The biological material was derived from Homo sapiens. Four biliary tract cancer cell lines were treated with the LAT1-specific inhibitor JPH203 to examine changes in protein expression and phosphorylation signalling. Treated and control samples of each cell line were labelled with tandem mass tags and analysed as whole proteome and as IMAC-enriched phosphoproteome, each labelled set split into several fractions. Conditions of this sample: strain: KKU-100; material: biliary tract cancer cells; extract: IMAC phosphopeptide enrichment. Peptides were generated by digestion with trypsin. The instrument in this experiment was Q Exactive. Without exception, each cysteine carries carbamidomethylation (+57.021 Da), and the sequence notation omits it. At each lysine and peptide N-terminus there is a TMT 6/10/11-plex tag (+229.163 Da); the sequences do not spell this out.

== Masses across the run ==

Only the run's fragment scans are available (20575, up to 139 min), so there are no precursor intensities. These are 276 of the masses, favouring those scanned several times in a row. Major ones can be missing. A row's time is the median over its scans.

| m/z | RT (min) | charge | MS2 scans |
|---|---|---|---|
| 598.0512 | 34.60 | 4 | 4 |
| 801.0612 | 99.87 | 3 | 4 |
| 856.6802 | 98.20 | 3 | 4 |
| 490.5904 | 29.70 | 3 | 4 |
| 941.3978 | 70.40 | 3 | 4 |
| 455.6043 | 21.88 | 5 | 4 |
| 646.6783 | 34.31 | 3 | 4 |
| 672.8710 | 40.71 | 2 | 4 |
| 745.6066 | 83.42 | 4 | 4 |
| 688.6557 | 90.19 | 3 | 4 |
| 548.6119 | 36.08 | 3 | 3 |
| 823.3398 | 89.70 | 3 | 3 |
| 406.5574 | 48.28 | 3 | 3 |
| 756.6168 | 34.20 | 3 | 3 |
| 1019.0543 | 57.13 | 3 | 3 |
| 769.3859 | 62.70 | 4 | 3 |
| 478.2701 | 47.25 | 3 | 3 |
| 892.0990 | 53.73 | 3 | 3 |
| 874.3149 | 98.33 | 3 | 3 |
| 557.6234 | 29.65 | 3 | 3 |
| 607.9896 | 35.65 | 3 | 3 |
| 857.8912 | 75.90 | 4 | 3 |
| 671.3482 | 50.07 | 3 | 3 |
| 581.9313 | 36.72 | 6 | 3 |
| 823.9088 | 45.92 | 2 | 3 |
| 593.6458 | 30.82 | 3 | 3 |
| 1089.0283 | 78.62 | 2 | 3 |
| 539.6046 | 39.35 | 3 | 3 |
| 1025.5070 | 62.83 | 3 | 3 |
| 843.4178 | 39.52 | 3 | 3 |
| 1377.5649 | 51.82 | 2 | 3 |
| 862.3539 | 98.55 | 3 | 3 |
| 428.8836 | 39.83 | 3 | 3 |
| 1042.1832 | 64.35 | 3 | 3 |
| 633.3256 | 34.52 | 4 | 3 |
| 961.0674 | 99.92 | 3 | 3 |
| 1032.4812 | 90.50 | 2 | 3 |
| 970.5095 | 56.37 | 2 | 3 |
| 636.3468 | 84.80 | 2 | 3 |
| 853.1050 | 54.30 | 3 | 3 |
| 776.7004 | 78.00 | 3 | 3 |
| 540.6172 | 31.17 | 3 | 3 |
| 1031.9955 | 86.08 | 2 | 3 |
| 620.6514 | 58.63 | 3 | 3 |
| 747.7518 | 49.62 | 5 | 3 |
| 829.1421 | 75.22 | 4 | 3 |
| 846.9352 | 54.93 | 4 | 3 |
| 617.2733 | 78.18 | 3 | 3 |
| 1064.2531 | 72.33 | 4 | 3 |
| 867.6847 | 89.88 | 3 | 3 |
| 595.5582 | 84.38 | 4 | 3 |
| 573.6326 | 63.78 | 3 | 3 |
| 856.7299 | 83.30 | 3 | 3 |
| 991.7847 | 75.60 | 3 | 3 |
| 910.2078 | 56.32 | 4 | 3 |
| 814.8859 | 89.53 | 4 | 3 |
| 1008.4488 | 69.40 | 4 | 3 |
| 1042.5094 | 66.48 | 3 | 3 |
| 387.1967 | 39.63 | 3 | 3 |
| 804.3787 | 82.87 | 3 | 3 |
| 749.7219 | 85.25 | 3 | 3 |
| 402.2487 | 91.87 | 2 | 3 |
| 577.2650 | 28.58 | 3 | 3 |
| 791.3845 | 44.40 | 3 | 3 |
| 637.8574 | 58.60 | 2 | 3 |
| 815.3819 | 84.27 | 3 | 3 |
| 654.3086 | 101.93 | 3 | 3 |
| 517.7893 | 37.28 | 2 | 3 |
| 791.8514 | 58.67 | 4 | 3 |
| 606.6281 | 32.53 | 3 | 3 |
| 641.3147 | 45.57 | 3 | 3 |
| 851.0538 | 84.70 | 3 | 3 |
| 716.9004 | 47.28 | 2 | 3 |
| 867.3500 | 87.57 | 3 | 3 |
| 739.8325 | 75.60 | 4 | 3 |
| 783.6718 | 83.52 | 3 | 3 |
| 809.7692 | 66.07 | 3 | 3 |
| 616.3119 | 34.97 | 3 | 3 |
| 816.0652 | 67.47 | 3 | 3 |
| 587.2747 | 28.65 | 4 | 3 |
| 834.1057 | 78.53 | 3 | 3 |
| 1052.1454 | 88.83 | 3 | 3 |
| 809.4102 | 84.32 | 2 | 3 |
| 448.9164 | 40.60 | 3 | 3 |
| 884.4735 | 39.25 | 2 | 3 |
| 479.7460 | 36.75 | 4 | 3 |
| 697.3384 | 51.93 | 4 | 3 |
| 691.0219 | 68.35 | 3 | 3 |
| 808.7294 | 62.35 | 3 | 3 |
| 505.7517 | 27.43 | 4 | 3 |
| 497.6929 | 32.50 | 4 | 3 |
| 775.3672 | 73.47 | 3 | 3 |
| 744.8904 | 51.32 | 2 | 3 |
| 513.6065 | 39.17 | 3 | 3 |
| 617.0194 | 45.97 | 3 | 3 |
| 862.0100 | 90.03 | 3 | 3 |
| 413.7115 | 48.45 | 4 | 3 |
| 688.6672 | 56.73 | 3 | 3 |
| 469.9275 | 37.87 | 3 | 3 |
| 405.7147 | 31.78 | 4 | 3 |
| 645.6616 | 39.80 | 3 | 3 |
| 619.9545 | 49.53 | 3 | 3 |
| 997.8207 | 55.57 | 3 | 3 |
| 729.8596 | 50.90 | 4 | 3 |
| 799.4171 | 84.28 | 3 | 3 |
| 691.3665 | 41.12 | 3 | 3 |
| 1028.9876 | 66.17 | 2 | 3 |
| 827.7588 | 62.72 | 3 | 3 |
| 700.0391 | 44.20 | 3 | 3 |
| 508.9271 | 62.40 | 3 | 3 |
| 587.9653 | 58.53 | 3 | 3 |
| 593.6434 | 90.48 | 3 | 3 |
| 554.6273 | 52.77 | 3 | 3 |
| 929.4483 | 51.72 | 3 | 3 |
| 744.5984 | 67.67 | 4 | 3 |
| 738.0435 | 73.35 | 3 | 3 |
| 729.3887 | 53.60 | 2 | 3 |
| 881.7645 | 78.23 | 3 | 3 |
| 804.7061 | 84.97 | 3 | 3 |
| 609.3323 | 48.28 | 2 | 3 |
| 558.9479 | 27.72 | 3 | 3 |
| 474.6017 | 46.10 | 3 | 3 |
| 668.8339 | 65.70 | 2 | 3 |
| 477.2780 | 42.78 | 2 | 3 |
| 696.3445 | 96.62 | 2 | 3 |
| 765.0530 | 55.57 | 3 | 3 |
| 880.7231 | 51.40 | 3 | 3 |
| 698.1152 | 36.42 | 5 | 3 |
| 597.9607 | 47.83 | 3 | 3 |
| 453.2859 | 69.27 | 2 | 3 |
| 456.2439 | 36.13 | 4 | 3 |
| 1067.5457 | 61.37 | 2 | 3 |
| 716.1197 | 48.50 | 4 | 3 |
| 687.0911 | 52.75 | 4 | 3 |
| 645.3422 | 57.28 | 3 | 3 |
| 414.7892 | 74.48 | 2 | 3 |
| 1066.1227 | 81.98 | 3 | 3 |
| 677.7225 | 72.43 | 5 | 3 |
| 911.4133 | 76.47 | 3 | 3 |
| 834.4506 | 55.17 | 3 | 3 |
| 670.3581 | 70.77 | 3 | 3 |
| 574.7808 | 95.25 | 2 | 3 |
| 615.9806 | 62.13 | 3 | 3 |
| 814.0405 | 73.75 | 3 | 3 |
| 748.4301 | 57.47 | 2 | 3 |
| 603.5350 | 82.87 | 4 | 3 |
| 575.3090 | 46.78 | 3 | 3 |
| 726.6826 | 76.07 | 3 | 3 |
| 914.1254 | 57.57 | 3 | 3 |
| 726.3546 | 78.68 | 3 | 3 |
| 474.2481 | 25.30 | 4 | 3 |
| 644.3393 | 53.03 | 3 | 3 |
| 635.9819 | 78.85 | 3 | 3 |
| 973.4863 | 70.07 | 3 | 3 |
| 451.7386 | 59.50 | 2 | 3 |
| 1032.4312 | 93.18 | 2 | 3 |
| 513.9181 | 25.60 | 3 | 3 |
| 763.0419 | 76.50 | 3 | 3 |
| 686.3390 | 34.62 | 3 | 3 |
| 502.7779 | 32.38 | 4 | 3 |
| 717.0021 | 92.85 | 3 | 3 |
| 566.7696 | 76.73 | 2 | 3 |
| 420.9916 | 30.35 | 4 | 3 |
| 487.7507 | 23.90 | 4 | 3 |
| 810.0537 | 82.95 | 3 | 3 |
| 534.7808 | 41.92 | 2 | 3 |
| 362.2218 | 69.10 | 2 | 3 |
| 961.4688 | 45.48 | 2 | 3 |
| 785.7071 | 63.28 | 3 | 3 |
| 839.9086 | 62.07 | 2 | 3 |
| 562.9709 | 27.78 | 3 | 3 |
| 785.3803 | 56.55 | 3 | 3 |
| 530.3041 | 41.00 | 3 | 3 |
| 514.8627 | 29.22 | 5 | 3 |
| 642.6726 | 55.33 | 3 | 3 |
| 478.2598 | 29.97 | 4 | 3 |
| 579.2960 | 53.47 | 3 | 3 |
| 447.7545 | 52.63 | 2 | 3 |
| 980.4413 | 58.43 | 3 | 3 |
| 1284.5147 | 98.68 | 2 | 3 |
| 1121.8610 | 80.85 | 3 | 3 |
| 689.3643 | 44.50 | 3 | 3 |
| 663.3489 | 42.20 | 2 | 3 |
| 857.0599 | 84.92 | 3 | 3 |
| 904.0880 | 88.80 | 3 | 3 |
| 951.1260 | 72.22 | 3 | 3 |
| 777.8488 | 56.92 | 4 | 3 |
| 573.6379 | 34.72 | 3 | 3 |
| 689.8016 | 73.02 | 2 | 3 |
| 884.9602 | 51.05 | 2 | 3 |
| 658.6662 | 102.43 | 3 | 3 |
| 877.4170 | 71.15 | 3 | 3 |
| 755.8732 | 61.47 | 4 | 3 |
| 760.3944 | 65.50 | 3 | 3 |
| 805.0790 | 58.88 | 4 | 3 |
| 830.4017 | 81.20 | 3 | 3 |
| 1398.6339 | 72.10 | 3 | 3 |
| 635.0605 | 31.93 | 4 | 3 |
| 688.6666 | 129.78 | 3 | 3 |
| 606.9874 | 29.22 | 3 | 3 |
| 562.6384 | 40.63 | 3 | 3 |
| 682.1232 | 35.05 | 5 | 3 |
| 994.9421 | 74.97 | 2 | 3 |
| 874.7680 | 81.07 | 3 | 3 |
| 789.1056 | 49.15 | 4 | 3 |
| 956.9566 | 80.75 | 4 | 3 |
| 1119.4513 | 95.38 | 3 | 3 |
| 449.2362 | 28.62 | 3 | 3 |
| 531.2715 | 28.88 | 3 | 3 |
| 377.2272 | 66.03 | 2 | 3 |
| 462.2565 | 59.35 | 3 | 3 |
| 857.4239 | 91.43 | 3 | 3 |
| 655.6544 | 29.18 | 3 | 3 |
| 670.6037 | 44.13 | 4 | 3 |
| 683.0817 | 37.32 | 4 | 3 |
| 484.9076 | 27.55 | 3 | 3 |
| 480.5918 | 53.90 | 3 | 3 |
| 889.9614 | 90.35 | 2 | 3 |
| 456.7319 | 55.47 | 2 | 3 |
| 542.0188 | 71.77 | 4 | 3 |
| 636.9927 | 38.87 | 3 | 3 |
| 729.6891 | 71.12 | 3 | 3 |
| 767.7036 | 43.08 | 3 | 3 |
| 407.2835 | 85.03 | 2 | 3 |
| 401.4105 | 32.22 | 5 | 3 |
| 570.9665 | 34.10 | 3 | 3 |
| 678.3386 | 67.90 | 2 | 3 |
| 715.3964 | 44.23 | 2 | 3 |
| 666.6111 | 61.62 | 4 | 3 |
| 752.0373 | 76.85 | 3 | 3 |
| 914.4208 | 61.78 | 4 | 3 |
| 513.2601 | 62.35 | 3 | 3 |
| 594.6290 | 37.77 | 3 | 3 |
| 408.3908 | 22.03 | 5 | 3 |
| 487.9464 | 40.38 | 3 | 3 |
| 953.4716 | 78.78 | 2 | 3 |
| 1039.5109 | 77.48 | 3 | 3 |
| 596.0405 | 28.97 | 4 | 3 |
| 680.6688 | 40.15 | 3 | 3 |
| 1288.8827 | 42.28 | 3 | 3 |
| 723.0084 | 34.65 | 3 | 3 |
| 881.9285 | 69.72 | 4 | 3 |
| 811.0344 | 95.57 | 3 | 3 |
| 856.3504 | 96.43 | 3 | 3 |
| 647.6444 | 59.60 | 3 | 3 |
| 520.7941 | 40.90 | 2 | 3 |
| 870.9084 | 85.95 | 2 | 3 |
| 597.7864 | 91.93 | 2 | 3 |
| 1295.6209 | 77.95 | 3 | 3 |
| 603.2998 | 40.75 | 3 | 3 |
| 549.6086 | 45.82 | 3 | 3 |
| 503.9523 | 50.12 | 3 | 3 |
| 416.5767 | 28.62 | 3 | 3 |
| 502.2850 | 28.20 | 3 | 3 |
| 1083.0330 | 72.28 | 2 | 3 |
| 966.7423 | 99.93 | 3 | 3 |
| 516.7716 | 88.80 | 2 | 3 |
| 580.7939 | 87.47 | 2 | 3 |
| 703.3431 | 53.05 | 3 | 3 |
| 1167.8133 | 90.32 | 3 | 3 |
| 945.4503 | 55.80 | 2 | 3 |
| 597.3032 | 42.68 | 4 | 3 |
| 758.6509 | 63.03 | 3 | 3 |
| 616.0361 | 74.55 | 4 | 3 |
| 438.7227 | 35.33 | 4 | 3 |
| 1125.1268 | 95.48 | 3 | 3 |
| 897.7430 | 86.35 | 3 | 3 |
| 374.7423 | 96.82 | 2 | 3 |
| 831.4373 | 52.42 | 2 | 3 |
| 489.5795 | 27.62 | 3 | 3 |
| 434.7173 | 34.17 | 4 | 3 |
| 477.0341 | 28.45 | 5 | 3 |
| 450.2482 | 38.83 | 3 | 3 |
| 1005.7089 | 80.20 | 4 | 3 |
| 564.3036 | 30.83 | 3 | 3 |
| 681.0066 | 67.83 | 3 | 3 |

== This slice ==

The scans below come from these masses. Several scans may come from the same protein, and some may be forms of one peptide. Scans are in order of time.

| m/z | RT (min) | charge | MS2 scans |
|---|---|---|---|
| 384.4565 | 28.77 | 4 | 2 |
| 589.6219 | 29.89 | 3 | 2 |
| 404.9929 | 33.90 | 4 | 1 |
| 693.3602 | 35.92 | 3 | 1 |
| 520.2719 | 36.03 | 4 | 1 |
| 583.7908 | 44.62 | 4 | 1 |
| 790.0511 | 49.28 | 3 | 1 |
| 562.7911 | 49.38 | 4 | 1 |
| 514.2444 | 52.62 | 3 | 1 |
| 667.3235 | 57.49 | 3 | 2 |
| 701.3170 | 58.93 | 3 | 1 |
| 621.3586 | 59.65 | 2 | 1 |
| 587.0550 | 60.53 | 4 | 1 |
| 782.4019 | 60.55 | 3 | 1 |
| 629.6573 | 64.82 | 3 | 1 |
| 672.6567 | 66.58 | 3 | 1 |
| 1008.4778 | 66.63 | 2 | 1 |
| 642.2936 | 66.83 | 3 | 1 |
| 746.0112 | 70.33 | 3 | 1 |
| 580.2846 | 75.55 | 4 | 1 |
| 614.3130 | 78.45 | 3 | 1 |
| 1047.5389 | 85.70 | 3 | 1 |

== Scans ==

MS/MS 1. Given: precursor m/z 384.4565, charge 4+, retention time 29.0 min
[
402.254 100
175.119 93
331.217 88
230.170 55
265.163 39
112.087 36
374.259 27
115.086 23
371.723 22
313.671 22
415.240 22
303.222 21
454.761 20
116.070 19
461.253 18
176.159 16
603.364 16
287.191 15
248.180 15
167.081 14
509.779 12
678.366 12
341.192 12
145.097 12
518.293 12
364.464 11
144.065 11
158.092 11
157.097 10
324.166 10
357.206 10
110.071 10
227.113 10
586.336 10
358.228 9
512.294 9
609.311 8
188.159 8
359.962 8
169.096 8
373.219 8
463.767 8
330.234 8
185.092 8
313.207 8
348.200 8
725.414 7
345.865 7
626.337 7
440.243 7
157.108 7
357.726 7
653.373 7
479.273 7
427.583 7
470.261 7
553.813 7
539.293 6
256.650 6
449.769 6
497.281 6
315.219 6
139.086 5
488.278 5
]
Best match: TAPSRPS(+79.97)PTRR
Match confidence: high
Other contenders: -
Assigned peaks: Imm-R-NH3 = 112.09, int. PS-CO = 157.10, y1-H2O = 157.11, y1-NH3 = 158.09, int. PS-H2O = 167.08, int. AP = 169.10, y1 = 175.12, int. PS = 185.09, whole tag = 230.17, y4-NH3 2+ = 256.65, y4 2+ = 265.16, a1 = 303.22, y2-H2O = 313.21, b1 = 331.22, int. PSR = 341.19, y6-H3PO4 2+ = 348.20, parent-H3PO4 4+ = 359.96, b5 2+ = 371.72, a2 = 374.26, b2 = 402.25, y3-NH3 = 415.24, b7-H3PO4 2+ = 454.76, y4-NH3 = 512.29, y9-H3PO4 2+ = 518.29, b9-H3PO4 2+ = 553.81, b4 = 586.34, b5-NH3 = 725.41

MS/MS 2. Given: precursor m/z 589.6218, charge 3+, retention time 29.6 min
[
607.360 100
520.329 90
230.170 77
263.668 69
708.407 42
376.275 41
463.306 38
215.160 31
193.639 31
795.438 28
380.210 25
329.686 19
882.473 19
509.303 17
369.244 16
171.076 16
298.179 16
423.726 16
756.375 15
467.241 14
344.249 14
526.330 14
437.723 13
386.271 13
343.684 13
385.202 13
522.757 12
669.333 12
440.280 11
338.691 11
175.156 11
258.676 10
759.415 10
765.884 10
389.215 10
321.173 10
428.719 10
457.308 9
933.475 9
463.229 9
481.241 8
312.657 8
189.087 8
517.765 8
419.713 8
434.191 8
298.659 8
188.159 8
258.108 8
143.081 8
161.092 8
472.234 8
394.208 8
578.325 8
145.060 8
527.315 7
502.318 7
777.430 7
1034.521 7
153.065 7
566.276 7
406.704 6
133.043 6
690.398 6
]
Best match: RAS(+79.97)CTSSTSGSK
Match confidence: high
Other contenders: -
Assigned peaks: Imm-C(cam) = 133.04, int. SG = 145.06, int. TS-CO = 161.09, int. TS-H2O = 171.08, int. TS = 189.09, b1 2+ = 193.64, whole tag = 230.17, b3-H3PO4 2+ = 263.67, b3 2+ = 312.66, b4-H3PO4 2+ = 343.68, y1 = 376.28, b1 = 386.27, y6-H2O 2+ = 389.22, b5-H3PO4 2+ = 394.21, b5-H2O 2+ = 434.19, b6-H3PO4 2+ = 437.72, b2-NH3 = 440.28, b2 = 457.31, y2 = 463.31, b7-H3PO4 2+ = 481.24, y3-H2O = 502.32, y3 = 520.33, b3-H3PO4 = 526.33, y4 = 607.36, y5-H2O = 690.40, y5 = 708.41, y6-H2O = 777.43, y6 = 795.44, y7 = 882.47

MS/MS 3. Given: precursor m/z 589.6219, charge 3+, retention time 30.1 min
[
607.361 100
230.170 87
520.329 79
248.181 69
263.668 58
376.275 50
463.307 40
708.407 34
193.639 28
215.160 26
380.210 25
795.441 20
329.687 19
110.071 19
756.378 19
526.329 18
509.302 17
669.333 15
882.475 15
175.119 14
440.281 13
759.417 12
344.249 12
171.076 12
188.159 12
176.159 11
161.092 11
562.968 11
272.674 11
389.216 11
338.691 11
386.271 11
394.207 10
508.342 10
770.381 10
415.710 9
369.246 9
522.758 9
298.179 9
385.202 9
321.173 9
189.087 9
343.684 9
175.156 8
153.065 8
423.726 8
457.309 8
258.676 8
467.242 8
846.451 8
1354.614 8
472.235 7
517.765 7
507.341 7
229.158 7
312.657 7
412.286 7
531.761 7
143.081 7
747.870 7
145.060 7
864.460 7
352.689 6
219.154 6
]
The same precursor as scan 2. The peaks in common include scan 2's b3 2+, y1, y2, y3, y4, y5, y6 and y7.
Best match: RAS(+79.97)CTSSTSGSK
Match confidence: high
Other contenders: -
Assigned peaks: int. SG = 145.06, int. TS-CO = 161.09, int. TS-H2O = 171.08, int. TS = 189.09, b1 2+ = 193.64, b2 2+ = 229.16, whole tag = 230.17, b3-H3PO4 2+ = 263.67, b3 2+ = 312.66, b4-H3PO4 2+ = 343.68, y1 = 376.28, b1 = 386.27, y6-H2O 2+ = 389.22, b5-H3PO4 2+ = 394.21, b2-NH3 = 440.28, b2 = 457.31, y2 = 463.31, y3 = 520.33, b3-H3PO4 = 526.33, b8-H3PO4 2+ = 531.76, y4 = 607.36, y5 = 708.41, y6 = 795.44, y7-H2O = 864.46, y7 = 882.48

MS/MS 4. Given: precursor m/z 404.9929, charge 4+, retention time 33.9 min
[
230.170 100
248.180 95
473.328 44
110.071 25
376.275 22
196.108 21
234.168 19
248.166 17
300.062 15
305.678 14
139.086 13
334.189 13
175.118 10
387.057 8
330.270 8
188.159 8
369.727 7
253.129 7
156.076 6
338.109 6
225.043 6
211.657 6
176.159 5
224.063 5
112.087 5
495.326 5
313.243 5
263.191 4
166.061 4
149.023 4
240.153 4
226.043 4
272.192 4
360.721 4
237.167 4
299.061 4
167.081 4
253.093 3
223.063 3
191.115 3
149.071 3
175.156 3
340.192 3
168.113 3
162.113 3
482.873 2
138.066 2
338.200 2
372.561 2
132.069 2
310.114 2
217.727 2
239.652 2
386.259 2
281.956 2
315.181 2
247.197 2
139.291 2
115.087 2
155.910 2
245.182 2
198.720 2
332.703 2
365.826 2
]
Best match: unknown

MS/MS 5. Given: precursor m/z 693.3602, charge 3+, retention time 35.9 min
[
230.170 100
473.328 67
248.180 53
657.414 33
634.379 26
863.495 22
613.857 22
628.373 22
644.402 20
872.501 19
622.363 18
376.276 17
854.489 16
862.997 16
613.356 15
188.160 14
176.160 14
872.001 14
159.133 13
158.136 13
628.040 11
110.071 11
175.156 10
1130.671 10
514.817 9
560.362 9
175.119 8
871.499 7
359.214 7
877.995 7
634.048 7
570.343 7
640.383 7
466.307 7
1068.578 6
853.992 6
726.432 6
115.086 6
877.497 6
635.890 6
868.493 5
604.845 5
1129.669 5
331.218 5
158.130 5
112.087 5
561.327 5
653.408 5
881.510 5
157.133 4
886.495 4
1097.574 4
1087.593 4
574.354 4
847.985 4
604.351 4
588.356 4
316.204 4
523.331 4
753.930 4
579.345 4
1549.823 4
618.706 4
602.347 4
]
Best match: ESRKS(+79.97)QS(+79.97)PSPK
Match confidence: fairly high
Other contenders: ES(+79.97)RKSQS(+79.97)PSPK (very low)
Assigned peaks for the first candidate: Imm-R-NH3 = 112.09, whole tag = 230.17, a1 = 331.22, b1 = 359.21, y1 = 376.28, y2 = 473.33, b5-H3PO4 2+ = 514.82, y3 = 560.36, a3 = 574.35, b3 = 602.35, y4-NH3 = 640.38, y4 = 657.41, y5-H3PO4 = 726.43, y6-H3PO4 = 854.49

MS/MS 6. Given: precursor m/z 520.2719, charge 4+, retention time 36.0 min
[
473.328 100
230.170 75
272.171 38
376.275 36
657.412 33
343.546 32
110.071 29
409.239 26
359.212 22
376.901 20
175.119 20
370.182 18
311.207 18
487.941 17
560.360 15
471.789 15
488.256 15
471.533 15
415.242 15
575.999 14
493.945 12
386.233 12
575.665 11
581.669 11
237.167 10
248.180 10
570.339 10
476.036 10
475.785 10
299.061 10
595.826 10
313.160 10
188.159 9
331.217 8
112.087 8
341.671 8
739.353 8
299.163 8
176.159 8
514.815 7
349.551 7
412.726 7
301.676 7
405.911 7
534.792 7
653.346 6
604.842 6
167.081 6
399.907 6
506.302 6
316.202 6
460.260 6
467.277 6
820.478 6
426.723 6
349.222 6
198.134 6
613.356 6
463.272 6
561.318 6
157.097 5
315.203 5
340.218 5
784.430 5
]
The same neutral mass as scan 5, in a different charge state and at about the same time. The peaks in common include that scan's b1, y1, y2, y3 and y4.
Best match: ESRKS(+79.97)QS(+79.97)PSPK
Match confidence: medium
Other contenders: ES(+79.97)RKSQS(+79.97)PSPK (very low)
Assigned peaks for the first candidate: Imm-R-NH3 = 112.09, whole tag = 230.17, y2 2+ = 237.17, y3-NH3 2+ = 272.17, b3 2+ = 301.68, a1 = 331.22, b1 = 359.21, y1 = 376.28, b4-NH3 2+ = 471.79, y2 = 473.33, b5-H3PO4 2+ = 514.82, y3 = 560.36, y4 = 657.41

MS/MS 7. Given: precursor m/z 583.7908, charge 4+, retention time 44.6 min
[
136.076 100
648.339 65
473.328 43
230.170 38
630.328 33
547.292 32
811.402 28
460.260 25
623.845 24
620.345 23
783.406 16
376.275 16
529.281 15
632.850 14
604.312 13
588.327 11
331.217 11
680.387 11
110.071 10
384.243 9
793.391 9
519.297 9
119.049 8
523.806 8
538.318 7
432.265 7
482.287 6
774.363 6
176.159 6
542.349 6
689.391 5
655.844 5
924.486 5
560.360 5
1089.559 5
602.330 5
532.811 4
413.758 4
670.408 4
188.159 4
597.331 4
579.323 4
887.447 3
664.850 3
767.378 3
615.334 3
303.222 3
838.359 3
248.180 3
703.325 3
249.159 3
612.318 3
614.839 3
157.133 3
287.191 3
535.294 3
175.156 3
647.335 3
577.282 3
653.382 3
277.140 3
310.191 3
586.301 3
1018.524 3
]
Best match: TESTYLAEM(+15.99)HRQS(+79.97)PK
Match confidence: high
Other contenders: -
Assigned peaks: Imm-H = 110.07, Imm-Y = 136.08, whole tag = 230.17, a1 = 303.22, b1 = 331.22, y1 = 376.28, y5-H3PO4 2+ = 413.76, a2 = 432.27, b2 = 460.26, y2 = 473.33, y6-H3PO4 2+ = 482.29, a3 = 519.30, b3-H2O = 529.28, y3-H3PO4 = 542.35, b3 = 547.29, a4 = 620.35, b4-H2O = 630.33, b4 = 648.34, y9-H3PO4 2+ = 655.84, y4-H3PO4 = 670.41, b11-NH3 2+ = 774.36, a5 = 783.41, b5-H2O = 793.39, b5 = 811.40, b6 = 924.49

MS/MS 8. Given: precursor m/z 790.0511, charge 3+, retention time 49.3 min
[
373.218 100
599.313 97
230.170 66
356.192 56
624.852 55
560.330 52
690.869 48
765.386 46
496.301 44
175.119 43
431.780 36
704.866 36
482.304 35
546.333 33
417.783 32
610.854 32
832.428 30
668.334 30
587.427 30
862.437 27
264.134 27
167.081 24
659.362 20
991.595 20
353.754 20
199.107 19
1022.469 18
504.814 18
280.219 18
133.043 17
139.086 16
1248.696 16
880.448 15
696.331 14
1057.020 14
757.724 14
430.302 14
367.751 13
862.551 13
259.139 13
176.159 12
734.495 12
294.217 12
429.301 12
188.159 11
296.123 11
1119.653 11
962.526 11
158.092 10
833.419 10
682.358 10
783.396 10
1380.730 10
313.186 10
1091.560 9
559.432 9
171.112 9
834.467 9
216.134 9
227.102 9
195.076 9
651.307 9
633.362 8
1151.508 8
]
Best match: KFQEQECPPS(+79.97)PEPTR
Match confidence: high
Other contenders: -
Assigned peaks: Imm-C(cam) = 133.04, y1-NH3 = 158.09, int. PT-CO = 171.11, y1 = 175.12, int. PT = 199.11, int. PE = 227.10, whole tag = 230.17, y2-NH3 = 259.14, b1 2+ = 294.22, y3-NH3 = 356.19, b2 2+ = 367.75, y3 = 373.22, b3 2+ = 431.78, b4 2+ = 496.30, a1 = 559.43, b5 2+ = 560.33, b1 = 587.43, y5 = 599.31, b6 2+ = 624.85, y6-H3PO4 = 668.33, b7 2+ = 704.87, b2 = 734.50, y7-H3PO4 = 765.39, y8-H3PO4 = 862.44, b3 = 862.55, b4 = 991.60, y9-H3PO4 = 1022.47, b5 = 1119.65, y10-H3PO4 = 1151.51, b6 = 1248.70

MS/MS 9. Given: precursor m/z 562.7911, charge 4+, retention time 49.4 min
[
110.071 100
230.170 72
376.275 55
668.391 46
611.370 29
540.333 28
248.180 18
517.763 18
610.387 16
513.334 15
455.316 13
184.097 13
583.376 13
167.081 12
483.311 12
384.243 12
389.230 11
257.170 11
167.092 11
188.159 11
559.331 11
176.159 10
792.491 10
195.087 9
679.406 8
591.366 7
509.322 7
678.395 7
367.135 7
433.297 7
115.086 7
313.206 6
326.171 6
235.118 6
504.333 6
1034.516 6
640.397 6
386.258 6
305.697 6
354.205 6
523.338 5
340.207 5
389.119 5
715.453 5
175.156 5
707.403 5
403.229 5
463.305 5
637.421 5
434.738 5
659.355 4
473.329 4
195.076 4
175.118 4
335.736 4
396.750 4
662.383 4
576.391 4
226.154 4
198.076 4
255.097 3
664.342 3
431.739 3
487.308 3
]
Best match: no confident match

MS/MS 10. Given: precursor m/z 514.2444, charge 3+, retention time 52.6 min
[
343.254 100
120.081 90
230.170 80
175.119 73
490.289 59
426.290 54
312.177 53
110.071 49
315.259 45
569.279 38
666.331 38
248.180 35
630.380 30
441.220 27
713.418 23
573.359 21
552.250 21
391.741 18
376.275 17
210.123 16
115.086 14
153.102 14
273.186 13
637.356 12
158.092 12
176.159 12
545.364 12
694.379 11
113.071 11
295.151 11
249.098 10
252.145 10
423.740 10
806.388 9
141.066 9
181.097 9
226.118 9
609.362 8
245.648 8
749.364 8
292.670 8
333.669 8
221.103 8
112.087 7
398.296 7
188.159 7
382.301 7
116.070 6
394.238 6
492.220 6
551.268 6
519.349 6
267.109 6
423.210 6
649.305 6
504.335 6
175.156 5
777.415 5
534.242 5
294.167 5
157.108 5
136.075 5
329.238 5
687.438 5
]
Best match: IM(+15.99)FGT(+79.97)PQEHR
Match confidence: high
Other contenders: -
Assigned peaks: Imm-H = 110.07, Imm-R-NH3 = 112.09, Imm-F = 120.08, y1-H2O = 157.11, y1-NH3 = 158.09, y1 = 175.12, int. PQ = 226.12, whole tag = 230.17, int. EH-H2O = 249.10, int. EH = 267.11, y2-H2O = 294.17, y2-NH3 = 295.15, y2 = 312.18, a1 = 315.26, y5 2+ = 333.67, b1 = 343.25, y3-H2O = 423.21, b2-CH4SO = 426.29, y3 = 441.22, b2 = 490.29, int. PQEH = 492.22, y4-H2O = 551.27, y4-NH3 = 552.25, y4 = 569.28, b3-CH4SO = 573.36, a3 = 609.36, b4-CH4SO = 630.38, b3 = 637.36, y5-NH3 = 649.31, y5 = 666.33, b4 = 694.38, y6-H3PO4 = 749.36, b5-H3PO4 = 777.42, y7-H3PO4 = 806.39

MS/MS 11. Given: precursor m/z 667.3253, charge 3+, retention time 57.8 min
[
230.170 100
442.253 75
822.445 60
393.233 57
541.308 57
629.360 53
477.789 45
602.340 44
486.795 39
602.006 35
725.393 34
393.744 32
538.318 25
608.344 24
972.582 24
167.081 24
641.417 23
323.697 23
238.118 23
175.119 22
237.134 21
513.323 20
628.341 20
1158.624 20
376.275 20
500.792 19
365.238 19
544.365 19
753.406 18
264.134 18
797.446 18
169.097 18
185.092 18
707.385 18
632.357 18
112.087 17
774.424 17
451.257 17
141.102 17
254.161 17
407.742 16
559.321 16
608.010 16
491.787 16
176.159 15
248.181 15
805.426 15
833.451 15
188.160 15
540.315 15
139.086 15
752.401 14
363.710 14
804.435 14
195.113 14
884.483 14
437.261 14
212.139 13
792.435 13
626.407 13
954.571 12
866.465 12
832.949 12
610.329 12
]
Best match: YPRPAS(+79.97)VPPSPSLS(+79.97)R
Match confidence: low
Other contenders: YPRPAS(+79.97)VPPSPS(+79.97)LSR (very low); YPRPAS(+79.97)VPPS(+79.97)PSLSR (very low)
Assigned peaks for the first candidate: Imm-R-NH3 = 112.09, y1 = 175.12, whole tag = 230.17, b3 2+ = 323.70, b4-NH3 2+ = 363.71, a1 = 365.24, b1 = 393.23, b5 2+ = 407.74, b6-H3PO4 2+ = 442.25, b7-H3PO4 2+ = 491.79, b8-H3PO4 2+ = 540.32, y5-H3PO4 = 541.31, y6-H3PO4 = 628.34, b3-NH3 = 629.36, b10-H3PO4 2+ = 632.36, y7-H3PO4 = 725.39, b5-NH3 = 797.45, y8-H3PO4 = 822.45

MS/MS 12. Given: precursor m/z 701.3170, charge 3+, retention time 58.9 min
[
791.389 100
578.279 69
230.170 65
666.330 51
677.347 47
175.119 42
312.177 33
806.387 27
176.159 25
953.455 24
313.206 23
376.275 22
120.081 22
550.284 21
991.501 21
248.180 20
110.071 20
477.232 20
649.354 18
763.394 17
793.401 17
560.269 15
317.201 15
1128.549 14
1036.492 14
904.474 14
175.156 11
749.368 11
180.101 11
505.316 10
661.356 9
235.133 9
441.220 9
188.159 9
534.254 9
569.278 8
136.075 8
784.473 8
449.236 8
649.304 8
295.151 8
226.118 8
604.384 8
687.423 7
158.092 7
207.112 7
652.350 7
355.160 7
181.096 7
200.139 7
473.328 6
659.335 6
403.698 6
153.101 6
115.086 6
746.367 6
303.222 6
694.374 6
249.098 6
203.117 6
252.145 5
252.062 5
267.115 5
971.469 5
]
Relative to scan 10, the neutral mass is about 561.22 Da heavier. Recurring here: scan 10's y1, y2, y3, y4 and y5. Moved by the same mass: that scan's b1 to 904.47 (b6 here).
Best match: SCTVNIM(+15.99)FGT(+79.97)PQEHR
Match confidence: high
Other contenders: -
Assigned peaks: Imm-H = 110.07, Imm-F = 120.08, y1-NH3 = 158.09, y1 = 175.12, int. PQ = 226.12, whole tag = 230.17, y2-NH3 = 295.15, y2 = 312.18, b1 = 317.20, int. PQE = 355.16, y7-H3PO4 2+ = 403.70, y3 = 441.22, a2 = 449.24, b2 = 477.23, a3 = 550.28, b3-H2O = 560.27, y4 = 569.28, b3 = 578.28, y5-NH3 = 649.30, a4 = 649.35, b4-H2O = 659.34, y5 = 666.33, b4 = 677.35, y6-H3PO4 = 749.37, a5 = 763.39, b5 = 791.39, y7-H3PO4 = 806.39, b6 = 904.47, y8-H3PO4 = 953.46

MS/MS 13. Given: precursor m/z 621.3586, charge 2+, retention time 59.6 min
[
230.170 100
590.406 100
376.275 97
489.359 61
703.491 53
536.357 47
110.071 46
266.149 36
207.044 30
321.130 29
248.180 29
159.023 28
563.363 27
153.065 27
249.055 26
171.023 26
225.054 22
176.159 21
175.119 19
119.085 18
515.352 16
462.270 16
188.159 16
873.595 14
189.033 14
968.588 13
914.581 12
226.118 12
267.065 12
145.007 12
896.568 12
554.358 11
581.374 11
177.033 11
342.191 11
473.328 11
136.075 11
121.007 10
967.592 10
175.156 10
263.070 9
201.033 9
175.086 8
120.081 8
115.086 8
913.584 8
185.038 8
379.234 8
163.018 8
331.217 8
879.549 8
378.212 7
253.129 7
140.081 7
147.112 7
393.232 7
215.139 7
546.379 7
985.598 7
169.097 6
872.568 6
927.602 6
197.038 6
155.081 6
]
Best match: no reliable match

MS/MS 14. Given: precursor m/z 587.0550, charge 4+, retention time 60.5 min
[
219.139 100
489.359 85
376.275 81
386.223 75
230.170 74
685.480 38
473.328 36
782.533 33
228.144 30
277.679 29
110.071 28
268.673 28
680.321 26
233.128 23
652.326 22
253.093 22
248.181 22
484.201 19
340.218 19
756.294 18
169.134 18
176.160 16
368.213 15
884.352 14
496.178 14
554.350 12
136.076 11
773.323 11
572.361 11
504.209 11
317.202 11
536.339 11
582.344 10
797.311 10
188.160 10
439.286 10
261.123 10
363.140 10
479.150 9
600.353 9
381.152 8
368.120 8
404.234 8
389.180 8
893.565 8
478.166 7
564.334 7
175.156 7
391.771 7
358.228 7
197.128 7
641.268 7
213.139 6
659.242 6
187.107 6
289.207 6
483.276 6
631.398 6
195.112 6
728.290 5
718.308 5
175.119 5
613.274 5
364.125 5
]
Best match: SS(+79.97)PVPYQDHDQPPVLK
Match confidence: fairly high
Other contenders: -
Assigned peaks: Imm-H = 110.07, Imm-Y = 136.08, whole tag = 230.17, a1 = 289.21, b1 = 317.20, int. S(+79.97)PV = 364.13, int. DHD = 368.12, y1 = 376.28, int. QDH = 381.15, b2-H3PO4 = 386.22, int. PYQ = 389.18, y5 2+ = 391.77, b3-H3PO4 = 483.28, b2 = 484.20, y2 = 489.36, int. QDHD = 496.18, int. PYQD = 504.21, b4-H3PO4 = 582.34, int. PYQDH = 641.27, a4 = 652.33, b4 = 680.32, y4 = 685.48, b10 2+ = 718.31, int. PYQDHD = 756.29, y5 = 782.53, y6-NH3 = 893.57

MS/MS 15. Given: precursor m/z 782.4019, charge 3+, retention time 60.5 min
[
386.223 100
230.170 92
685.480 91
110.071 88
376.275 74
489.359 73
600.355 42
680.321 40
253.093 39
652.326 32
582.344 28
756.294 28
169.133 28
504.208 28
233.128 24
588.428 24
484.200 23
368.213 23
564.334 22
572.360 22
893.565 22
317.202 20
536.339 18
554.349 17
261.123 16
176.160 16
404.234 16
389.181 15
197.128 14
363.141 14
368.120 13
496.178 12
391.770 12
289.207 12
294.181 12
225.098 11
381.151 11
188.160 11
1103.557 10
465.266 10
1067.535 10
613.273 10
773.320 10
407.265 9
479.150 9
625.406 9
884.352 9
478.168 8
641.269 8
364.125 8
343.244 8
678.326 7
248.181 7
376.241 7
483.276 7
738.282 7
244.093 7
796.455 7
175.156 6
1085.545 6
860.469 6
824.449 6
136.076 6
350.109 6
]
Same neutral mass as scan 14, at another charge and at about the same time. The peaks in common include scan 14's b1, b2, b4, y1, y2, y4 and y5 2+.
Best match: SS(+79.97)PVPYQDHDQPPVLK
Match confidence: high
Other contenders: -
Assigned peaks: Imm-H = 110.07, Imm-Y = 136.08, int. PV-CO = 169.13, int. PV = 197.13, int. DH-CO = 225.10, whole tag = 230.17, int. PY-CO = 233.13, int. QD = 244.09, int. DH = 253.09, int. PY = 261.12, a1 = 289.21, int. PVP = 294.18, b1 = 317.20, y4 2+ = 343.24, int. S(+79.97)PV = 364.13, int. DHD = 368.12, y1 = 376.28, int. QDH = 381.15, b2-H3PO4 = 386.22, int. PYQ = 389.18, y5 2+ = 391.77, int. PPVL = 407.27, b3-H3PO4 = 483.28, b2 = 484.20, y2 = 489.36, int. QDHD = 496.18, int. PYQD = 504.21, b4-H3PO4 = 582.34, y3 = 588.43, int. PYQDH = 641.27, a4 = 652.33, b4 = 680.32, y4 = 685.48, int. PYQDHD = 756.29, y6-NH3 = 893.57, b8-H3PO4 = 1085.55

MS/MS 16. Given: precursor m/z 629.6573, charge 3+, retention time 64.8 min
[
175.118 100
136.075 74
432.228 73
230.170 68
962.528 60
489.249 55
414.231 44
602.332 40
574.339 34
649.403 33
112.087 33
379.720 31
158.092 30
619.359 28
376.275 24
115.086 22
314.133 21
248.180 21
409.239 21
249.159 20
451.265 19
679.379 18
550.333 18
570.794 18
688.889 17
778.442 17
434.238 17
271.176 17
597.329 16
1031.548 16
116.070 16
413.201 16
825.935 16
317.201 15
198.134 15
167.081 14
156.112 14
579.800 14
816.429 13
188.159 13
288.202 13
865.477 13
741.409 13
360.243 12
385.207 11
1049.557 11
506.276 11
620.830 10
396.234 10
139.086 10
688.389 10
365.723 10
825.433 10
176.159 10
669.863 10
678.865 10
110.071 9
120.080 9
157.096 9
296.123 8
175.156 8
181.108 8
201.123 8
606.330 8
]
Best match: SDGLRS(+79.97)PSEVVYLR
Match confidence: high
Other contenders: -
Assigned peaks: Imm-R-NH3 = 112.09, Imm-Y = 136.08, y1-NH3 = 158.09, y1 = 175.12, whole tag = 230.17, y2-NH3 = 271.18, y2 = 288.20, int. PSE-H2O = 296.12, int. PSE = 314.13, b1 = 317.20, b5 2+ = 379.72, int. PSEV = 413.20, b6-H3PO4 2+ = 414.23, b2 = 432.23, y3-NH3 = 434.24, y3 = 451.27, b3 = 489.25, b8-H3PO4 2+ = 506.28, y4 = 550.33, b9-H3PO4 2+ = 570.79, a4 = 574.34, b4 = 602.33, y5 = 649.40, b11-H3PO4 2+ = 669.86, y12-H3PO4 2+ = 679.38, b5-NH3 = 741.41, y6 = 778.44, y7 = 865.48, y8 = 962.53, y9-H3PO4 = 1031.55

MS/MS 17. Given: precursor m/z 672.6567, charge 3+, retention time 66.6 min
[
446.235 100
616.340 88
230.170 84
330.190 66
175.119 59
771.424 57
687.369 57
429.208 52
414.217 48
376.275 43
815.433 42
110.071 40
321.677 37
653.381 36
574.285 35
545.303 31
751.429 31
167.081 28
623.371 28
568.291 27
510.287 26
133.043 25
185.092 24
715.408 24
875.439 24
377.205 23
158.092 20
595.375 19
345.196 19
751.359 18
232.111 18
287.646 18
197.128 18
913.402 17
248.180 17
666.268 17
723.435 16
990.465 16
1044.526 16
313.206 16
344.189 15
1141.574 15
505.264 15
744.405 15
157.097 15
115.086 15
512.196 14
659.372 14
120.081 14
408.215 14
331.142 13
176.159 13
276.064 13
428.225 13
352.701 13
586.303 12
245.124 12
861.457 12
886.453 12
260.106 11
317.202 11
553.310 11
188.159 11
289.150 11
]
Best match: M(+15.99)QS(+79.97)LQLDCVAVPSSR
Match confidence: high
Other contenders: -
Assigned peaks: Imm-C(cam) = 133.04, y1-NH3 = 158.09, y1 = 175.12, whole tag = 230.17, y2-NH3 = 245.12, int. CVA = 331.14, b1 = 377.21, y4-H2O = 428.23, y4-NH3 = 429.21, y4 = 446.24, b2 = 505.26, y5 = 545.30, b3-H3PO4 = 574.29, y6 = 616.34, b4-H3PO4 = 687.37, y7 = 715.41, b5-H3PO4 = 815.43, y8 = 875.44, b5 = 913.40, y9 = 990.47

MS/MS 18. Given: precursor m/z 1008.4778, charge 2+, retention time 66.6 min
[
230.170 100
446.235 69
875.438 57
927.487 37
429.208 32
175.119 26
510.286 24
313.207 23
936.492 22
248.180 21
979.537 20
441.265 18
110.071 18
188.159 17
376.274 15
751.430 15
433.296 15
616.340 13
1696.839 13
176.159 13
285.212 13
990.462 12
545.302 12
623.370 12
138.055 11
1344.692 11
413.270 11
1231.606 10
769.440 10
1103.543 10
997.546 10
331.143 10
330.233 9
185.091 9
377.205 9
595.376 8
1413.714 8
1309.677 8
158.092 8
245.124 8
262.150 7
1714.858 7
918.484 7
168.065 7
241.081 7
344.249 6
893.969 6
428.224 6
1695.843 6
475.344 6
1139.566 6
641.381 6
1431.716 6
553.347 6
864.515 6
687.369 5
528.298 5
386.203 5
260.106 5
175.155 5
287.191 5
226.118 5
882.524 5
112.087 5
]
Same neutral mass as scan 17, at another charge and at about the same time. The peaks in common include scan 17's b1, y1, y4, y5, y6, y8 and y9.
Best match: M(+15.99)QS(+79.97)LQLDCVAVPSSR
Match confidence: high
Other contenders: -
Assigned peaks: Imm-R-NH3 = 112.09, y1-NH3 = 158.09, y1 = 175.12, whole tag = 230.17, y2-NH3 = 245.12, y2 = 262.15, int. CVA = 331.14, b1 = 377.21, y4-H2O = 428.22, y4-NH3 = 429.21, b2-CH4SO = 441.27, y4 = 446.24, y5 = 545.30, y6 = 616.34, b4-H3PO4 = 687.37, y8 = 875.44, y9 = 990.46, y10 = 1103.54, y11 = 1231.61, y12 = 1344.69, y13-H3PO4 = 1413.71

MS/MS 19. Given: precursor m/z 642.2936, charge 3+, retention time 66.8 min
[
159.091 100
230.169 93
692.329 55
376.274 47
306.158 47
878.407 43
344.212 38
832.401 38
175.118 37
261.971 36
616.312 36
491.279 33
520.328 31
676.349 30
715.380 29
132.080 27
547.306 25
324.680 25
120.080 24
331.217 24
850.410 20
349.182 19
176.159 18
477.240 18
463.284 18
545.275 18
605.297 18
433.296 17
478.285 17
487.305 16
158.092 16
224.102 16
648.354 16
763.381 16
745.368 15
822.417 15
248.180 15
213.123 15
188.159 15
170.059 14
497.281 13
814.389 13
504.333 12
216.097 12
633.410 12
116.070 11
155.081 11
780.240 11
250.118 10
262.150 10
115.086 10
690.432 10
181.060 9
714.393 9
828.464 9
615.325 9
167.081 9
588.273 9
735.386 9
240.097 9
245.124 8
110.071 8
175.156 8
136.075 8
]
Best match: TFS(+79.97)ESSVWSQQSSR
Match confidence: medium
Other contenders: TFSES(+79.97)SVWSQQSSR (very low)
Assigned peaks for the first candidate: Imm-F = 120.08, y1-NH3 = 158.09, Imm-W = 159.09, y1 = 175.12, whole tag = 230.17, y2-NH3 = 245.12, y2 = 262.15, b1 = 331.22, y3 = 349.18, y4 = 477.24, b2 = 478.29, b3-H3PO4 = 547.31, y5-NH3 = 588.27, y5 = 605.30, b4-H3PO4 = 676.35, y6 = 692.33, b5-H3PO4 = 763.38, b6-H3PO4 = 850.41, y7 = 878.41

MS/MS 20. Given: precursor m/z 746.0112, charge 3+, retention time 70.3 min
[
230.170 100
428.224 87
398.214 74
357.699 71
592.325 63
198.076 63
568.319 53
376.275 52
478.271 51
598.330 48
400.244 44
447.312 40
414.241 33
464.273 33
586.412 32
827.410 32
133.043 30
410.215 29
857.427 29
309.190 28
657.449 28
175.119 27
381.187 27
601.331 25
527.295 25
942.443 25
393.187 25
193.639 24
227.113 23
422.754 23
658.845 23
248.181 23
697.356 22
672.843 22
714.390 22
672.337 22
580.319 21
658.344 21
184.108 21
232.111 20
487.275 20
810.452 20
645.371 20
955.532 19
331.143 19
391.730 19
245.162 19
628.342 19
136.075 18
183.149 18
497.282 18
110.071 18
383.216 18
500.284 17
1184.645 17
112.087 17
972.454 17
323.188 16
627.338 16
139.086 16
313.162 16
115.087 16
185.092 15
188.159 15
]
Best match: RMQS(+79.97)LQLDCVAVPSS(+79.97)R
Match confidence: low
Other contenders: RMQS(+79.97)LQLDCVAVPS(+79.97)SR (low)
Assigned peaks for the first candidate: Imm-R-NH3 = 112.09, Imm-C(cam) = 133.04, y1 = 175.12, b1 2+ = 193.64, whole tag = 230.17, b3 2+ = 323.19, int. CVA = 331.14, b4-H3PO4 2+ = 357.70, b5-H3PO4 2+ = 414.24, y4-H3PO4 = 428.22, b6-H3PO4 2+ = 478.27, b2-NH3 = 500.28, y5-H3PO4 = 527.30, b8-H3PO4 2+ = 592.33, y6-H3PO4 = 598.33, b3-NH3 = 628.34, b3 = 645.37, b9-H3PO4 2+ = 672.34, b9-H3PO4 2+ isotope = 672.84, b4-H3PO4 = 714.39, y8-H3PO4 = 857.43, b6-H3PO4 = 955.53, y9-H3PO4 = 972.45

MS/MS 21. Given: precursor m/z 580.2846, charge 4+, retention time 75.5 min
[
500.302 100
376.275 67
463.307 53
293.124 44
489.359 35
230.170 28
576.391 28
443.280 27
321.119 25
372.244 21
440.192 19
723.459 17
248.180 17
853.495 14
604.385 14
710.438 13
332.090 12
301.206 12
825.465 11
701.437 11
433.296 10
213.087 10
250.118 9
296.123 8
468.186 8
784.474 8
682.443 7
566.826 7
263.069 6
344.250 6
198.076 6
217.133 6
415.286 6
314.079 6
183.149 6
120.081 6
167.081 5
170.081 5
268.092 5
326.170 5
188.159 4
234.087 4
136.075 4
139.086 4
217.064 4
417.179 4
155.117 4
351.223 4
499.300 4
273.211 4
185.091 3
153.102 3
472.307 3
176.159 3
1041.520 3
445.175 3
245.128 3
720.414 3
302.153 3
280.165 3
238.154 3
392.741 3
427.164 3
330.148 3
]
Best match: AAAGPLDM(+15.99)S(+79.97)LPST(+79.97)PDIK
Match confidence: low
Other contenders: AAAGPLDM(+15.99)SLPS(+79.97)T(+79.97)PDIK (low)
Assigned peaks for the first candidate: int. PS-H2O = 167.08, int. PS = 185.09, int. PD = 213.09, whole tag = 230.17, int. DM(+15.99) = 263.07, a1 = 273.21, b1 = 301.21, int. PLD = 326.17, a2 = 344.25, y4 2+ = 351.22, b2 = 372.24, y1 = 376.28, y5-H3PO4 2+ = 392.74, a3 = 415.29, b3 = 443.28, a4 = 472.31, y2 = 489.36, b4 = 500.30, y3 = 604.39, a6 = 682.44, y4 = 701.44, b6 = 710.44, y5-H3PO4 = 784.47, b7 = 825.47, b9-H3PO4 = 1041.52

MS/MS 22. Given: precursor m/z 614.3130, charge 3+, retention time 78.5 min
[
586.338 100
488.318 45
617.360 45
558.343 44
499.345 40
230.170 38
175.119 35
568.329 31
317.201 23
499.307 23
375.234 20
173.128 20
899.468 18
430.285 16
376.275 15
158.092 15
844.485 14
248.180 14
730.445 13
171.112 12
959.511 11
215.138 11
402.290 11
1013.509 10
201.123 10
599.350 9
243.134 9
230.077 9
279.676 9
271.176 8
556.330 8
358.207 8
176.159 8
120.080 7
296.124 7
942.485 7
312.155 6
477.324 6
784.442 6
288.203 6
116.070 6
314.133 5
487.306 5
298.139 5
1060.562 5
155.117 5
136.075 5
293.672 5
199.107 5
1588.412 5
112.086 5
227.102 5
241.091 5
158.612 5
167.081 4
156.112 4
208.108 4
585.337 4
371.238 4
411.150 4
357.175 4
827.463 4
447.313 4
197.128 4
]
Best match: SLS(+79.97)SPTDNLELSLR
Match confidence: low
Other contenders: SLSS(+79.97)PTDNLELSLR (low)
Assigned peaks for the first candidate: Imm-R-NH3 = 112.09, y1-NH3 = 158.09, int. PT-CO = 171.11, int. LS-CO = 173.13, y1 = 175.12, int. PT = 199.11, int. LS = 201.12, int. LE-CO = 215.14, int. DN = 230.08, whole tag = 230.17, int. LE = 243.13, y2-NH3 = 271.18, y2 = 288.20, int. PTD-H2O = 296.12, int. PTD = 314.13, b1 = 317.20, int. NLE = 357.18, y3-NH3 = 358.21, y3 = 375.23, a2 = 402.29, b2 = 430.29, y4 = 488.32, b3-H3PO4 = 499.31, b4-H3PO4 = 586.34, y5-H2O = 599.35, y5 = 617.36, y6 = 730.45, b6-H3PO4 = 784.44, y7-NH3 = 827.46, y7 = 844.49, b7-H3PO4 = 899.47, y8-NH3 = 942.49, y8 = 959.51, b8-H3PO4 = 1013.51, y9 = 1060.56

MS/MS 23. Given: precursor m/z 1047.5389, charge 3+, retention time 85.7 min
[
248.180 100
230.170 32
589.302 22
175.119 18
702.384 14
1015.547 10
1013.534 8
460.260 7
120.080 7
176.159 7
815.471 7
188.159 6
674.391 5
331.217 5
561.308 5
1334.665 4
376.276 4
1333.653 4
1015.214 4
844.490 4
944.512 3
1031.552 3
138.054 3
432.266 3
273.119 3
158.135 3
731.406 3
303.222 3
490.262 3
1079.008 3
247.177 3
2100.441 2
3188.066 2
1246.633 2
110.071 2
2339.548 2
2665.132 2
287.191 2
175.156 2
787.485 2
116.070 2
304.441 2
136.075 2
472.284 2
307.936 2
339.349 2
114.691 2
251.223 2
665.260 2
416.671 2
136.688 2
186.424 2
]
Best match: TEELIES(+79.97)PKLESSEGEIIQTVDR
Match confidence: high
Other contenders: -
Assigned peaks: y1 = 175.12, whole tag = 230.17, y2-NH3 = 273.12, a1 = 303.22, b1 = 331.22, a2 = 432.27, b2 = 460.26, y4 = 490.26, a3 = 561.31, b3 = 589.30, a4 = 674.39, b4 = 702.38, y6 = 731.41, b5 = 815.47, y7 = 844.49, b6 = 944.51, b7-H3PO4 = 1013.53, y16 2+ = 1015.55, y11 = 1246.63, y12 = 1333.65, y12 isotope = 1334.67

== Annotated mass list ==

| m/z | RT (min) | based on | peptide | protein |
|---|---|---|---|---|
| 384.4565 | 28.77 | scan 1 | TAPSRPS(+79.97)PTRR | NCOA5 |
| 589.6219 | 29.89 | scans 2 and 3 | RAS(+79.97)CTSSTSGSK | GYS1 |
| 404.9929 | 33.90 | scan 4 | unknown | - |
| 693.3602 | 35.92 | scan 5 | ESRKS(+79.97)QS(+79.97)PSPK (site uncertain) | SCAF11 |
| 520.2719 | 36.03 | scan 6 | ESRKS(+79.97)QS(+79.97)PSPK (site uncertain) | SCAF11 |
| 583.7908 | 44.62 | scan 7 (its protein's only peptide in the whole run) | TESTYLAEM(+15.99)HRQS(+79.97)PK | GRAMD1B (rests on one peptide) |
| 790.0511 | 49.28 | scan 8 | KFQEQECPPS(+79.97)PEPTR | RRAS2 |
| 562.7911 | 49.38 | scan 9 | unknown | - |
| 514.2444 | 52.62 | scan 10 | IM(+15.99)FGT(+79.97)PQEHR | NCOA5 |
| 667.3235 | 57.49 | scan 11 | YPRPAS(+79.97)VPPSPSLS(+79.97)R (site uncertain) | GYS1 |
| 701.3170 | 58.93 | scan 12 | SCTVNIM(+15.99)FGT(+79.97)PQEHR | NCOA5 |
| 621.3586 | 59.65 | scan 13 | unknown | - |
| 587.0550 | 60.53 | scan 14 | SS(+79.97)PVPYQDHDQPPVLK | DOT1L |
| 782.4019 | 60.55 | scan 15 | SS(+79.97)PVPYQDHDQPPVLK | DOT1L |
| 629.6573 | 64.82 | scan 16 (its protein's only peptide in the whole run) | SDGLRS(+79.97)PSEVVYLR | CNNM1 (rests on one peptide) |
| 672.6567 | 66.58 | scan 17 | M(+15.99)QS(+79.97)LQLDCVAVPSSR | RIPK1 |
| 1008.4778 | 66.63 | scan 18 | M(+15.99)QS(+79.97)LQLDCVAVPSSR | RIPK1 |
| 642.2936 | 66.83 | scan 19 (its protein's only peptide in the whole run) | TFS(+79.97)ESSVWSQQSSR (site uncertain) | ABCC4 (rests on one peptide) |
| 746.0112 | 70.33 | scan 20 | RMQS(+79.97)LQLDCVAVPSS(+79.97)R (site uncertain) | RIPK1 |
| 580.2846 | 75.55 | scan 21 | AAAGPLDM(+15.99)S(+79.97)LPST(+79.97)PDIK (site uncertain) | ATF7 |
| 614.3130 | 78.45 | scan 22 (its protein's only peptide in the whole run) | SLS(+79.97)SPTDNLELSLR (site uncertain) | GIT1 (rests on one peptide) |
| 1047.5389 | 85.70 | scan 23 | TEELIES(+79.97)PKLESSEGEIIQTVDR | SCAF11 |

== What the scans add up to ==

- Scans 1, 10 and 12: 3 peptides of Nuclear receptor coactivator 5 (NCOA5, Q9HCD5). These scans cover residues 3-13 and 265-279 of its 579 residues.
- Scans 2, 3 and 11: 2 peptides of Glycogen [starch] synthase, muscle (GYS1, P13807). These scans cover residues 636-650 and 696-707 of its 737 residues.
- Scans 5, 6 and 23: 2 peptides of Protein SCAF11 (SCAF11, Q99590). These scans cover residues 602-624 and 826-836 of its 1463 residues.
- Scans 17, 18 and 20: 2 peptides of Receptor-interacting serine/threonine-protein kinase 1 (RIPK1, Q13546). These scans cover residues 317-332 of its 671 residues.